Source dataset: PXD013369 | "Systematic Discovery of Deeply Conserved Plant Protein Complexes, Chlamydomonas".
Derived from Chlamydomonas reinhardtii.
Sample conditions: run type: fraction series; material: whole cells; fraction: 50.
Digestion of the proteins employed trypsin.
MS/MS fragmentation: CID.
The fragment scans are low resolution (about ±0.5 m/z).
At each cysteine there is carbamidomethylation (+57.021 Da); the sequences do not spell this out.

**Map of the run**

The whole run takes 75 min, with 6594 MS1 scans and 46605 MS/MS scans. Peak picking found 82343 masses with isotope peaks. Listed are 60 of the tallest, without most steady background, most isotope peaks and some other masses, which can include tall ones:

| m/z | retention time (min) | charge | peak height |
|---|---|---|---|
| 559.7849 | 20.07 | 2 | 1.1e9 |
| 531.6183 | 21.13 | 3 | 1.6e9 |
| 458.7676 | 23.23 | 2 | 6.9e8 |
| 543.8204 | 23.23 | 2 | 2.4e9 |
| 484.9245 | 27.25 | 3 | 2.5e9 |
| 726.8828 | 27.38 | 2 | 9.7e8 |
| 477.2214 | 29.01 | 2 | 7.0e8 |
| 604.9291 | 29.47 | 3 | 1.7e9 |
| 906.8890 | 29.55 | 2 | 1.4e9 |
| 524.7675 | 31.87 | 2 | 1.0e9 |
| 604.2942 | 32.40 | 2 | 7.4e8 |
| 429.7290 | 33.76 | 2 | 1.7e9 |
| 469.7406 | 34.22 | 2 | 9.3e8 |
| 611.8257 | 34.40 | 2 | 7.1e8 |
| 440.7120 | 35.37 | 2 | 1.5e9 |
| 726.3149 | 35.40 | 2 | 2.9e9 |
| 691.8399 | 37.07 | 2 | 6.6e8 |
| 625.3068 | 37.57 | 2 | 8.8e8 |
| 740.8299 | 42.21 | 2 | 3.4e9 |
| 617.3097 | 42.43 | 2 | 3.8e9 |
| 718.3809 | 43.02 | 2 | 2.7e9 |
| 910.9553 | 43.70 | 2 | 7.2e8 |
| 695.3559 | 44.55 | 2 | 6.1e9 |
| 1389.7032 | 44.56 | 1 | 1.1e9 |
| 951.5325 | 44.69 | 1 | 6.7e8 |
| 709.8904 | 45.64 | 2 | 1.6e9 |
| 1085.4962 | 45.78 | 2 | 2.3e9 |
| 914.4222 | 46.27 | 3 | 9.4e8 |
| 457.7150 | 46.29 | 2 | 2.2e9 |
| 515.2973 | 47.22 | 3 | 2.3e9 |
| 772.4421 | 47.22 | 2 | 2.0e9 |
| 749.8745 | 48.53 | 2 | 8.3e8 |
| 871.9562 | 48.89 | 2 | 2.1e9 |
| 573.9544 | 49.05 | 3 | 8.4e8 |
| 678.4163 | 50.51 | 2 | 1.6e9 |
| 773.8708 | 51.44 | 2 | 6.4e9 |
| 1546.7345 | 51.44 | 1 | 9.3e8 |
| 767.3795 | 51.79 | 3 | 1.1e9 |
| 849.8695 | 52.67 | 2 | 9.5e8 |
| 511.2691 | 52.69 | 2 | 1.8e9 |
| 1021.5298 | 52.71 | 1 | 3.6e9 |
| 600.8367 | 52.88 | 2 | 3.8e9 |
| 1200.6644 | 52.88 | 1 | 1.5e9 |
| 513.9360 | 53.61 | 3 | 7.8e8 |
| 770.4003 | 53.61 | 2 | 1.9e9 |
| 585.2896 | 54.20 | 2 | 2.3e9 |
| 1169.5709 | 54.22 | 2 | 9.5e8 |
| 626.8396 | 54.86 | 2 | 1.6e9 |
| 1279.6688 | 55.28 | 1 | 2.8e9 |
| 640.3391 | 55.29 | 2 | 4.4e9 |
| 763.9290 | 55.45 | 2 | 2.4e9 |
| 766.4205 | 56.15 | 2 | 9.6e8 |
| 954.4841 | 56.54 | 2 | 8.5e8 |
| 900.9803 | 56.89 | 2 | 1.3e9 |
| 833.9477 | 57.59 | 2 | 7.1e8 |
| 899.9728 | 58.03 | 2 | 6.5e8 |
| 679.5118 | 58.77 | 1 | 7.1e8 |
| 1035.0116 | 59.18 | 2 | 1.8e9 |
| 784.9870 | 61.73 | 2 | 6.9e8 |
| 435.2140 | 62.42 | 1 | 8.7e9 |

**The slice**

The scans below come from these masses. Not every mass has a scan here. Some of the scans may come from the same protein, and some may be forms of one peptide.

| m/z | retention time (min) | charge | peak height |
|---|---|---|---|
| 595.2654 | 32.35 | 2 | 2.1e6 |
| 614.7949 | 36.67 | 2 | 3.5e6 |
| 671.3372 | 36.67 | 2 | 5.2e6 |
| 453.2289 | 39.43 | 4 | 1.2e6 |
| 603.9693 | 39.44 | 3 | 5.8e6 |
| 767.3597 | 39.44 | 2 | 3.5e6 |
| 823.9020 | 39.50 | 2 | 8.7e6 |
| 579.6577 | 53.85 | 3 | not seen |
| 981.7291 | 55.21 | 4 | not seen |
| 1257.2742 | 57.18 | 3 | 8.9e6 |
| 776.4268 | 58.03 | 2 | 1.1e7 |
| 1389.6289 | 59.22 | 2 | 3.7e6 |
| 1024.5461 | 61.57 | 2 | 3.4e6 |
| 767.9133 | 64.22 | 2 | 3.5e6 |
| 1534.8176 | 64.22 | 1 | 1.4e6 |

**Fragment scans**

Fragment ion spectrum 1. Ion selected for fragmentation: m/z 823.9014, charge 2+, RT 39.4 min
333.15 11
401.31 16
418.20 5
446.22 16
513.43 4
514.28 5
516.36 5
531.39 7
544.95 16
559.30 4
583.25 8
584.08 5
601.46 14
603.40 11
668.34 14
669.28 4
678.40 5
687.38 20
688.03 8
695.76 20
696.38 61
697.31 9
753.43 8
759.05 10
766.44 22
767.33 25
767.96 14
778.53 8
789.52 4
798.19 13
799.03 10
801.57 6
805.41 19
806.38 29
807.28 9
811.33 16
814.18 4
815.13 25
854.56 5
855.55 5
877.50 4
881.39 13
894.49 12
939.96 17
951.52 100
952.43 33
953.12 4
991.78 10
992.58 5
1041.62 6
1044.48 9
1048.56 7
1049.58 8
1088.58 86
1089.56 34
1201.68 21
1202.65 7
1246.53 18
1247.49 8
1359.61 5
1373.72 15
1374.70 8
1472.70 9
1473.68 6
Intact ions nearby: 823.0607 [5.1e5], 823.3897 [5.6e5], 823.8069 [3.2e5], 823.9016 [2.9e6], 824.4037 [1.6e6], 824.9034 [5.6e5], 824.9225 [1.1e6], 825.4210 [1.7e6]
Matched peaks:
- y3, 401.31
- y4, 516.36
- y5, 603.40
- y6, 766.44
- y7, 894.49
- y8, 951.52
- y9, 1088.58
- y9++, 544.95
- y10, 1201.68
- y10++, 601.46
- y12, 1373.72
- y12++, 687.38
- y13++, 767.33
- b4, 446.22
- b5, 559.30
- b6, 696.38
- b7, 753.43
- b8, 881.39
- b9, 1044.48
- b11, 1246.53
- b12, 1359.61
- b13, 1472.70
- y7-NH3, 877.50
- a4, 418.20
- a5, 531.39
- a6, 668.34
- prec-H2O++, 815.13
- b6 13C, 697.31
- y8 13C, 952.43
- y9 13C, 1089.56
- y10 13C, 1202.65
- b11 13C, 1247.49
- y12 13C, 1374.70
- b13 13C, 1473.68
First choice: ICGDIHGQYSDLLR
Reliability: confident, 99%

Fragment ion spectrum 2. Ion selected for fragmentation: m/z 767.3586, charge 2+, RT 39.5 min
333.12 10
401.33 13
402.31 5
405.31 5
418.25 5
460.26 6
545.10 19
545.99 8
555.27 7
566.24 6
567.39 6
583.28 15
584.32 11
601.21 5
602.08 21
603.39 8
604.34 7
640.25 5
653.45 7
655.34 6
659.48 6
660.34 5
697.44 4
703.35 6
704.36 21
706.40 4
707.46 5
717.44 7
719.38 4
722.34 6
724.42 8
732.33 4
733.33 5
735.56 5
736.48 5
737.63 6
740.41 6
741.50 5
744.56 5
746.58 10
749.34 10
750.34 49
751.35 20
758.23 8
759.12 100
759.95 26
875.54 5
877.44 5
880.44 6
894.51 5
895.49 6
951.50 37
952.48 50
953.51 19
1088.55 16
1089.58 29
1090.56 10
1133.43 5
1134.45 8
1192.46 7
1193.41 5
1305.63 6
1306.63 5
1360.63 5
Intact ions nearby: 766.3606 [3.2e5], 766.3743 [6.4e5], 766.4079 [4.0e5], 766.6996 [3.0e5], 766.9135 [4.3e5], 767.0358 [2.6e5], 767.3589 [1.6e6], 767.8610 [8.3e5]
Compared with scan 1, the neutral mass is about 113.09 Da lighter. Recurring here: scan 1's y3, y5, y7, y8, y9 and y9++. Shifted by that mass: scan 1's b4 to 333.12 (b3 here), b6 to 583.28 (b5 here), b7 to 640.25 (b6 here), b11 to 1133.43 (b10 here).
Matched peaks:
- y3, 401.33
- y5, 603.39
- y7, 894.51
- y8, 951.50
- y9, 1088.55
- y9++, 545.10
- b3, 333.12
- b5, 583.28
- b6, 640.25
- b10, 1133.43
- y6-NH3, 749.34
- y7-NH3, 877.44
- b7-H2O, 750.34
- a4, 418.25
- a5, 555.27
First choice: CGDIHGQYSDLLR
Reliability: confident, 99%

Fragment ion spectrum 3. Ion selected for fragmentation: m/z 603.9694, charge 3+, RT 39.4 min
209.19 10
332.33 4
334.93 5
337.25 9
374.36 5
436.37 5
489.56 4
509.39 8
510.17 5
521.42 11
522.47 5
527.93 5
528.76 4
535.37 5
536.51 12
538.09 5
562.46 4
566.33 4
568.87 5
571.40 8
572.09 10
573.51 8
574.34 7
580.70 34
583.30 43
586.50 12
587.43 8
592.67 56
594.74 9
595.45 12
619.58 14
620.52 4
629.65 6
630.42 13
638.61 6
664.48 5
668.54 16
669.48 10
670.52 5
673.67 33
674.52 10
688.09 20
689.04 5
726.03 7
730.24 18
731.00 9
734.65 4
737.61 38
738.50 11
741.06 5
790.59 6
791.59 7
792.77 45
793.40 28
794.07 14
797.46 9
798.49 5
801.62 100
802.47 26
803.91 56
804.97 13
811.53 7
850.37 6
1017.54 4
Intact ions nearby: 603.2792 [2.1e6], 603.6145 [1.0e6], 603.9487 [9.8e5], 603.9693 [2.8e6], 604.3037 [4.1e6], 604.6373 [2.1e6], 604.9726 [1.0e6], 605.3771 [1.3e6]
Matched peaks:
- y3, 374.36
- y4, 521.42
- y5, 668.54
- y6, 797.46
- y8, 1017.54
- y8++, 509.39
- y10++, 638.61
- y11++, 688.09
- y12++, 737.61
- y13++, 801.62
- y14+++, 580.70
- b2, 209.19
- b3, 337.25
- b4, 436.37
- b5, 535.37
- b6, 664.48
- b7, 793.40
- b8, 850.37
- b10++, 572.09
- y4 13C, 522.47
- y6 13C, 798.49
First choice: AHQVVEEGYEFFAKR
Reliability: confident, 99%

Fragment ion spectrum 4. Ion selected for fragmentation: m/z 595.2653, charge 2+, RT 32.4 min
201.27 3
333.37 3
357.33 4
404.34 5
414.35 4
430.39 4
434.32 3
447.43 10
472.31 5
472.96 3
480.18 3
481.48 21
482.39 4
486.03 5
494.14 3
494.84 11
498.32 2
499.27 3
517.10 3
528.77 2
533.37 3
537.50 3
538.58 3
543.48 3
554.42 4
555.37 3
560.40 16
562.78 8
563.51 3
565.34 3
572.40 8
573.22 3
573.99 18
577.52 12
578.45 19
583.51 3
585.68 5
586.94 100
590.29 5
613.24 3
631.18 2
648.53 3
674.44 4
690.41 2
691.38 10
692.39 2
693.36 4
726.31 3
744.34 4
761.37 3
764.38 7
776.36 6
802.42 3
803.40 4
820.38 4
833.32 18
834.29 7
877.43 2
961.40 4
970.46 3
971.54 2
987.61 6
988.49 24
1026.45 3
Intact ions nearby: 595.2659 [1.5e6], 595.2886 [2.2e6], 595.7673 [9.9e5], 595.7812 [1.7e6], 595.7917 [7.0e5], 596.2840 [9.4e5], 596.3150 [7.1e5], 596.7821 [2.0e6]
Matched peaks:
- y3, 404.34
- y4, 533.37
- y5, 590.29
- y6, 776.36
- y7, 833.32
- y8, 961.40
- y8++, 481.48
- b3, 357.33
- b4, 414.35
- a2, 201.27
- y7 13C, 834.29
First choice: DIQGWGENDR
Reliability: confident, 99%

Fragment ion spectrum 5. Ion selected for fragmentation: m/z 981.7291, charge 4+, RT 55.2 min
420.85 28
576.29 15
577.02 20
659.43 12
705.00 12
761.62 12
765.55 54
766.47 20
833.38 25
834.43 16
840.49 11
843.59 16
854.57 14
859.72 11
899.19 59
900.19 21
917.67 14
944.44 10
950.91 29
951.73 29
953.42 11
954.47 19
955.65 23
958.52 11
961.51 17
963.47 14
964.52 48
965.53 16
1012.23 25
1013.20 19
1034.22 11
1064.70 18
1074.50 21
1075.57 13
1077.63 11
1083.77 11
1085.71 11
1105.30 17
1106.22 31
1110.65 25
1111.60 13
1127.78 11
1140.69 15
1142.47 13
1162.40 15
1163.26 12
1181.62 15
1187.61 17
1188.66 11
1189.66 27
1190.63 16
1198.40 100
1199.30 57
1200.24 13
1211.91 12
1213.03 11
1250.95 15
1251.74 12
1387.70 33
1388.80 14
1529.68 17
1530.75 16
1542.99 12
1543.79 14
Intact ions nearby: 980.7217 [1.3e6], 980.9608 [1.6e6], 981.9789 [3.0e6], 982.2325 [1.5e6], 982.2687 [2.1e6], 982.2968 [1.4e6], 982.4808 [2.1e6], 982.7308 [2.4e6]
Matched peaks:
- y7, 833.38
- y8, 961.51
- y9, 1074.50
- y11++, 659.43
- y13, 1529.68
- y13++, 765.55
- y18++, 1064.70
- y27++, 1542.99
- b7, 840.49
- b7++, 420.85
- b10++, 576.29
- b13++, 705.00
- b14++, 761.62
- b16++, 899.19
- b17++, 955.65
- b18++, 1012.23
- b19++, 1105.30
- b20++, 1140.69
- b21++, 1198.40
- y8-NH3, 944.44
- y7 13C, 834.43
- y9 13C, 1075.57
- y13 13C, 1530.75
First choice: RITRPTDVPDSGLLCDLLWADPDKDIQGWGENDR
Reliability: confident, 99%

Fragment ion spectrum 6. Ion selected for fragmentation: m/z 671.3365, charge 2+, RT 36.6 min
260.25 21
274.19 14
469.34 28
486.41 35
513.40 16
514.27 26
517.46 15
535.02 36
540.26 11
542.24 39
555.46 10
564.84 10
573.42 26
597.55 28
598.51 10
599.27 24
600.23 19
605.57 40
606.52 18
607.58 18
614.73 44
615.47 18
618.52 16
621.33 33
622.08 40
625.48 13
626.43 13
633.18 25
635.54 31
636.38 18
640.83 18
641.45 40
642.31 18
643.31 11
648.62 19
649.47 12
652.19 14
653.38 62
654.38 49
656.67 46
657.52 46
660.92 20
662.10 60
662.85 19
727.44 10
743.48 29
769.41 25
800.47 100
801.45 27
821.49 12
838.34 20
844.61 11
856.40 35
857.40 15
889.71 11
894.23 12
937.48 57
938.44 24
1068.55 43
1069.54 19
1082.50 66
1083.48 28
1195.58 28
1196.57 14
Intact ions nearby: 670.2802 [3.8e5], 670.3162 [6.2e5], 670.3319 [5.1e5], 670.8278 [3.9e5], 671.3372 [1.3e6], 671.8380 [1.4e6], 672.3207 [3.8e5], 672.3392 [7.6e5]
Matched peaks:
- y2, 260.25
- y4, 486.41
- y5, 573.42
- y7, 743.48
- y8, 800.47
- y9, 937.48
- y10, 1068.55
- y10++, 535.02
- y11++, 614.73
- b2, 274.19
- b4, 542.24
- b5, 599.27
- b7, 769.41
- b8, 856.40
- b10, 1082.50
- b11, 1195.58
- b8-H2O, 838.34
- a4, 514.27
- y9++ or y4-NH3, 469.34
- prec-H2O++, 662.10
- y8 13C, 801.45
- b8 13C, 857.40
- y9 13C, 938.44
- y10 13C, 1069.54
- b10 13C, 1083.48
- b11 13C, 1196.57
First choice: LCMHGGLSPELK
Reliability: confident, 99%

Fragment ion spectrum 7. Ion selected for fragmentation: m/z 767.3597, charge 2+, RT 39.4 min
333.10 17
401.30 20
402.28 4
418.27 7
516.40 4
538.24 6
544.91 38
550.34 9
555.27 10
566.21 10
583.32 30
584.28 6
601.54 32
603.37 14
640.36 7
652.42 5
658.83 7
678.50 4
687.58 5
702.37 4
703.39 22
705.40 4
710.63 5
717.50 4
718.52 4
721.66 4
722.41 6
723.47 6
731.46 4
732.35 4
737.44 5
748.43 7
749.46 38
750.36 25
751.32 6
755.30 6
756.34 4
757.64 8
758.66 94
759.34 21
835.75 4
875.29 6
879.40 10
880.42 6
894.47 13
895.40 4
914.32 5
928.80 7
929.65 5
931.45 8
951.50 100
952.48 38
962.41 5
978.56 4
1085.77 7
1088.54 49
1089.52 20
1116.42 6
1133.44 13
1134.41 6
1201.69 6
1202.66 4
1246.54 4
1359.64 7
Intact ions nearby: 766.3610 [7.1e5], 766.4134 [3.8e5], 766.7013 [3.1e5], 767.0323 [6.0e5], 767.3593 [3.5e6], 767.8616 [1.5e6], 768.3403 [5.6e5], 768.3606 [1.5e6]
The same precursor as scan 2 and at about the same time. Recurring here: that scan's b6, b10, y3, y5, y7, y8, y9 and y9++.
Matched peaks:
- y3, 401.30
- y4, 516.40
- y5, 603.37
- y7, 894.47
- y8, 951.50
- y9, 1088.54
- y9++, 544.91
- y10, 1201.69
- y10++, 601.54
- y11++, 658.83
- b3, 333.10
- b5, 583.32
- b6, 640.36
- b8, 931.45
- b10, 1133.44
- b11, 1246.54
- b12, 1359.64
- y6-H2O, 748.43
- b5-NH3, 566.21
- b8-NH3, 914.32
- b10-NH3, 1116.42
- a4, 418.27
- a5, 555.27
- prec-H2O++, 758.66
- prec-NH3++, 759.34
- y3 13C, 402.28
- b5 13C, 584.28
- y7 13C, 895.40
- y8 13C, 952.48
- y9 13C, 1089.52
- b10 13C, 1134.41
- y10 13C, 1202.66
First choice: CGDIHGQYSDLLR
Reliability: confident, 99%

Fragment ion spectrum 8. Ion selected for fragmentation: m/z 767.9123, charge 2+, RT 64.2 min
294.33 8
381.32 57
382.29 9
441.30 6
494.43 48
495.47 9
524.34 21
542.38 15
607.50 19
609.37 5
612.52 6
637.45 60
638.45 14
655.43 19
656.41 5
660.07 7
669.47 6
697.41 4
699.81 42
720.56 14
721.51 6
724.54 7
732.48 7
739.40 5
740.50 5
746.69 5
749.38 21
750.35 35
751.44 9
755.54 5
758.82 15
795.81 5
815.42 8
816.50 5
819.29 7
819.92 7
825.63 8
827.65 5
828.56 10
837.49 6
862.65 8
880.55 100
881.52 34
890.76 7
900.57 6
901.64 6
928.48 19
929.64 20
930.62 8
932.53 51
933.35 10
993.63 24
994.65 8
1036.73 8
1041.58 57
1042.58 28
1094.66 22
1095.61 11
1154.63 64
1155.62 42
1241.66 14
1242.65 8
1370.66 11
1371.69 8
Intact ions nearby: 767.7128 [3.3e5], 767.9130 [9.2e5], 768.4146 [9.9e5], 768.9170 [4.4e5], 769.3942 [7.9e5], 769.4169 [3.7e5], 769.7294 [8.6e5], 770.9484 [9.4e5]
Matched peaks:
- y2, 294.33
- y3, 381.32
- y4, 494.43
- y5, 607.50
- y6, 720.56
- y7, 880.55
- y8, 993.63
- y9, 1094.66
- y10++, 612.52
- b4, 441.30
- b5, 542.38
- b6, 655.43
- b7, 815.42
- b8, 928.48
- b9, 1041.58
- b10, 1154.63
- b11, 1241.66
- y11-H2O++, 660.07
- b5-H2O, 524.34
- b6-H2O, 637.45
- b12-H2O, 1370.66
- a8, 900.57
- prec-H2O++, 758.82
- y3 13C, 382.29
- y4 13C, 495.47
- b6-H2O 13C, 638.45
- b6 13C, 656.41
- y6 13C, 721.51
- b7 13C, 816.50
- y7 13C, 881.52
- y8 13C, 994.65
- b9 13C, 1042.58
- y9 13C, 1095.61
- b10 13C, 1155.62
- b11 13C, 1242.65
First choice: (pyro)-QSLETICLLLSFK
Reliability: confident, 99%

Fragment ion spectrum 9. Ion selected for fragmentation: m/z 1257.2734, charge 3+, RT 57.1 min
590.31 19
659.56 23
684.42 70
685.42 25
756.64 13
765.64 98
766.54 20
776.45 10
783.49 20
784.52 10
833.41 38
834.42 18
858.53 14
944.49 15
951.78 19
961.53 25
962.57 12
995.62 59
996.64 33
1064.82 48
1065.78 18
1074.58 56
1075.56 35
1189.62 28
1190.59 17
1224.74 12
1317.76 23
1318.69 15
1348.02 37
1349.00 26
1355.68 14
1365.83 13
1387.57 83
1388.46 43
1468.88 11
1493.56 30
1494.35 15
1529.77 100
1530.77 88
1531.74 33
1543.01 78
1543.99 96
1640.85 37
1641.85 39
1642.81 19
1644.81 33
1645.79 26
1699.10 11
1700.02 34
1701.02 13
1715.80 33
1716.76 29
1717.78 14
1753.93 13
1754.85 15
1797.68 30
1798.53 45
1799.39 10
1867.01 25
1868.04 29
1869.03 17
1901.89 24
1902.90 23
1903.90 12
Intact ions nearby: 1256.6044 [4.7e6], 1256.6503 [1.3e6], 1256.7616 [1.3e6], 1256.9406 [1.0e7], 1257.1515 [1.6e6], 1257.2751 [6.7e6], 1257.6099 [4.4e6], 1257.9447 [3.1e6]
Matched peaks:
- y5, 590.31
- y6, 776.45
- y7, 833.41
- y8, 961.53
- y9, 1074.58
- y10, 1189.62
- y11, 1317.76
- y11++, 659.56
- y13, 1529.77
- y13++, 765.64
- y14, 1644.81
- y15, 1715.80
- y15++, 858.53
- y16, 1901.89
- y16++, 951.78
- y18++, 1064.82
- y24++, 1387.57
- y26++, 1493.56
- y27++, 1543.01
- b6, 684.42
- b7, 783.49
- b9, 995.62
- b13, 1365.83
- b15, 1640.85
- b16, 1753.93
- b17, 1867.01
- b24++, 1348.02
- b32++, 1797.68
- y8-NH3, 944.49
- a12, 1224.74
- b6 13C, 685.42
- b7 13C, 784.52
- y7 13C, 834.42
- y8 13C, 962.57
- b9 13C, 996.64
- y9 13C, 1075.56
- y10 13C, 1190.59
- y11 13C, 1318.69
- y13 13C, 1530.77
- b15 13C, 1641.85
- y14 13C, 1645.79
- y15 13C, 1716.76
- b16 13C, 1754.85
- b17 13C, 1868.04
- y16 13C, 1902.90
First choice: ITRPTDVPDSGLLCDLLWADPDKDIQGWGENDR at M+2
Reliability: probable, 90%
Alternatives: ITRPTDVPDSGLLCDLLWADPDKDIQ(deam)GWGENDR at M+1 (unlikely, 5%)

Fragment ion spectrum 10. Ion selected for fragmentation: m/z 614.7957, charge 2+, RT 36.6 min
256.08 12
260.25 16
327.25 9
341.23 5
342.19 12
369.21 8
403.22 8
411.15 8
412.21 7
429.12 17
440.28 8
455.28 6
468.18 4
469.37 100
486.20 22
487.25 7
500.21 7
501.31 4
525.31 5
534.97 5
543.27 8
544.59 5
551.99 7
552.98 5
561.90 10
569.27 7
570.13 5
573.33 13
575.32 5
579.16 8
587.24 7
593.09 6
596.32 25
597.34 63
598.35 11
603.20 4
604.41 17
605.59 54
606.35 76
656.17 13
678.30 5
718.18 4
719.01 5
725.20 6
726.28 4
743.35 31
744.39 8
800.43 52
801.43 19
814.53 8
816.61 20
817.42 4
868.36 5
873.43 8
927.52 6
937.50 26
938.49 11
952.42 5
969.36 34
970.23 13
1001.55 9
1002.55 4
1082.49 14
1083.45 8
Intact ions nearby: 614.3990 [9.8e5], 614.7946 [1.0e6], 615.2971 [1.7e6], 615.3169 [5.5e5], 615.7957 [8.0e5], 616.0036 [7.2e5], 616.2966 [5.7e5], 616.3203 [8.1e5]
Compared with scan 6, the neutral mass is about 113.08 Da lighter. The two peak together, so the shorter may have broken off the longer in the ion source. The peaks in common include that scan's y2, y5, y7, y8 and y9. Moved by the same mass: that scan's b4 to 429.12 (b3 here), b7 to 656.17 (b6 here), b10 to 969.36 (b9 here), b11 to 1082.49 (b10 here).
Matched peaks:
- y2, 260.25
- y5, 573.33
- y7, 743.35
- y8, 800.43
- y9, 937.50
- y9++, 469.37
- b3, 429.12
- b5, 543.27
- b6, 656.17
- b9, 969.36
- b10, 1082.49
- b3-H2O, 411.15
- b4-H2O, 468.18
- b7-H2O, 725.20
- b4 or y4, 486.20
- prec-H2O++, 605.59
- y7 13C, 744.39
- y8 13C, 801.43
- y9 13C, 938.49
- b9 13C, 970.23
- b10 13C, 1083.45
First choice: CMHGGLSPELK
Reliability: confident, 99%

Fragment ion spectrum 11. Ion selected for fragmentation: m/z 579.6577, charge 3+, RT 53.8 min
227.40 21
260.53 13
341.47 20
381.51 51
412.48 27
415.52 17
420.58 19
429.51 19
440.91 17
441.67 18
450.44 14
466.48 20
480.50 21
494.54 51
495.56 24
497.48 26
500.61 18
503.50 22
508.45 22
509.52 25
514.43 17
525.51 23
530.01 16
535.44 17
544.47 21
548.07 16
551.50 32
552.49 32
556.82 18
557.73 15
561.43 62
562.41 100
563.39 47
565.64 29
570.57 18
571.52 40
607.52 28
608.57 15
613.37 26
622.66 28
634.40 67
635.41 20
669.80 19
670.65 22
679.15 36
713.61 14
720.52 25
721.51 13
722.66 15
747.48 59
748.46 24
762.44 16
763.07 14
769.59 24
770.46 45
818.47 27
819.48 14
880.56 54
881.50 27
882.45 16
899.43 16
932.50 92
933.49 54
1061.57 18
Compared with scan 8, the neutral mass is about 202.14 Da heavier. The peaks in common include scan 8's y3, y4, y5, y6 and y7.
Matched peaks:
- y3, 381.51
- y4, 494.54
- y5, 607.52
- y6, 720.52
- y7, 880.56
- y7++, 440.91
- y9++, 548.07
- b5, 514.43
- b8++, 429.51
- b9++, 509.52
- b11++, 622.66
- b12++, 679.15
- b13++, 722.66
- b13-H2O++, 713.61
- y8++ or b5-NH3, 497.48
- y6 13C, 721.51
- y7 13C, 881.50
First choice: GKQSLETICLLLSFK
Reliability: confident, 99%

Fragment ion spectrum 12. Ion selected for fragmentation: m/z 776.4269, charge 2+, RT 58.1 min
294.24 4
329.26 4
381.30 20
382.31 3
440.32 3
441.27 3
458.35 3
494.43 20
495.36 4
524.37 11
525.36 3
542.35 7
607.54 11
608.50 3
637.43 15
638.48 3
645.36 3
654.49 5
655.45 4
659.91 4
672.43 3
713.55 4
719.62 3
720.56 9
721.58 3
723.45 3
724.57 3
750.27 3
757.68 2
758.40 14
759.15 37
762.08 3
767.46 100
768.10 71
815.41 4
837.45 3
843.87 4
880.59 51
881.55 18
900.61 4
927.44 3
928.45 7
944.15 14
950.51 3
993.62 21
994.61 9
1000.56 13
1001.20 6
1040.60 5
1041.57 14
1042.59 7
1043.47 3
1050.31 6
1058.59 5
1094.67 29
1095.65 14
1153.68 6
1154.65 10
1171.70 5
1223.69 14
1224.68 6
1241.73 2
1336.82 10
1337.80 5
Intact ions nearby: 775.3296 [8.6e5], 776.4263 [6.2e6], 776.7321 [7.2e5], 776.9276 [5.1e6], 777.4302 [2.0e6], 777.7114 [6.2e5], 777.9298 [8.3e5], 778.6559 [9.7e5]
Compared with scan 8, the neutral mass is about 17.03 Da heavier. Recurring here: scan 8's y2, y3, y4, y5, y6, y7, y8 and y9. Shifted by that mass: scan 8's b4 to 458.35, b6 to 672.43, b9 to 1058.59, b10 to 1171.70.
Matched peaks:
- y2, 294.24
- y3, 381.30
- y4, 494.43
- y5, 607.54
- y6, 720.56
- y7, 880.59
- y8, 993.62
- y9, 1094.67
- y10, 1223.69
- y11, 1336.82
- b3, 329.26
- b4, 458.35
- b6, 672.43
- b9, 1058.59
- b10, 1171.70
- b4-H2O, 440.32
- b4-NH3, 441.27
- b5-NH3, 542.35
- b6-H2O, 654.49
- b7-NH3, 815.41
- b8-NH3, 928.45
- b9-H2O, 1040.60
- b9-NH3, 1041.57
- b10-H2O, 1153.68
- b10-NH3, 1154.65
- b11-NH3, 1241.73
- prec-H2O++, 767.46
- y3 13C, 382.31
- y4 13C, 495.36
- y5 13C, 608.50
- y6 13C, 721.58
- y7 13C, 881.55
- y8 13C, 994.61
- b9-NH3 13C, 1042.59
- y9 13C, 1095.65
- y10 13C, 1224.68
- y11 13C, 1337.80
First choice: QSLETICLLLSFK
Reliability: confident, 99%

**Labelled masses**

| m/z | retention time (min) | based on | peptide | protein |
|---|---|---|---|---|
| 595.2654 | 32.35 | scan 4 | DIQGWGENDR | Serine/threonine-protein phosphatase (Q9XGU3) |
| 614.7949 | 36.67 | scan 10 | CMHGGLSPELK | Serine/threonine-protein phosphatase (Q9XGU3) |
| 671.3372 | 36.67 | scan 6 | LCMHGGLSPELK | Serine/threonine-protein phosphatase (Q9XGU3) |
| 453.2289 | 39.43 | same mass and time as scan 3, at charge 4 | AHQVVEEGYEFFAKR | Serine/threonine-protein phosphatase (Q9XGU3) |
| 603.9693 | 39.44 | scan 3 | AHQVVEEGYEFFAKR | Serine/threonine-protein phosphatase (Q9XGU3) |
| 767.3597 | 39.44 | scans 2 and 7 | CGDIHGQYSDLLR | Serine/threonine-protein phosphatase (Q9XGU3) |
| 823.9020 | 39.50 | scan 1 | ICGDIHGQYSDLLR | Serine/threonine-protein phosphatase (Q9XGU3) |
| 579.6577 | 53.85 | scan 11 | GKQSLETICLLLSFK | Serine/threonine-protein phosphatase (Q9XGU3) |
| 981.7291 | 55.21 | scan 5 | RITRPTDVPDSGLLCDLLWADPDKDIQGWGENDR | Serine/threonine-protein phosphatase (Q9XGU3) |
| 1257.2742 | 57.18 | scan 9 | ITRPTDVPDSGLLCDLLWADPDKDIQGWGENDR at M+2 | Serine/threonine-protein phosphatase (Q9XGU3) |
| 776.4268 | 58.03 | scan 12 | QSLETICLLLSFK | Serine/threonine-protein phosphatase (Q9XGU3) |
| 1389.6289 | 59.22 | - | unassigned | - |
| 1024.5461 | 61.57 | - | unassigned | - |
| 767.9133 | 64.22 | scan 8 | (pyro)-QSLETICLLLSFK | Serine/threonine-protein phosphatase (Q9XGU3) |
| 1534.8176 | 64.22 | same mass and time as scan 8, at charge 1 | (pyro)-QSLETICLLLSFK | Serine/threonine-protein phosphatase (Q9XGU3) |

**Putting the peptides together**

- Scans 1, 2, 3, 4, 5, 6, 7, 8, 9, 10, 11 and 12: 10 peptides of Serine/threonine-protein phosphatase (CHLRE_06g292550v5, Q9XGU3). These scans cover residues 58-71, 94-108, 167-178, 185-218 and 244-258 of its 304 residues.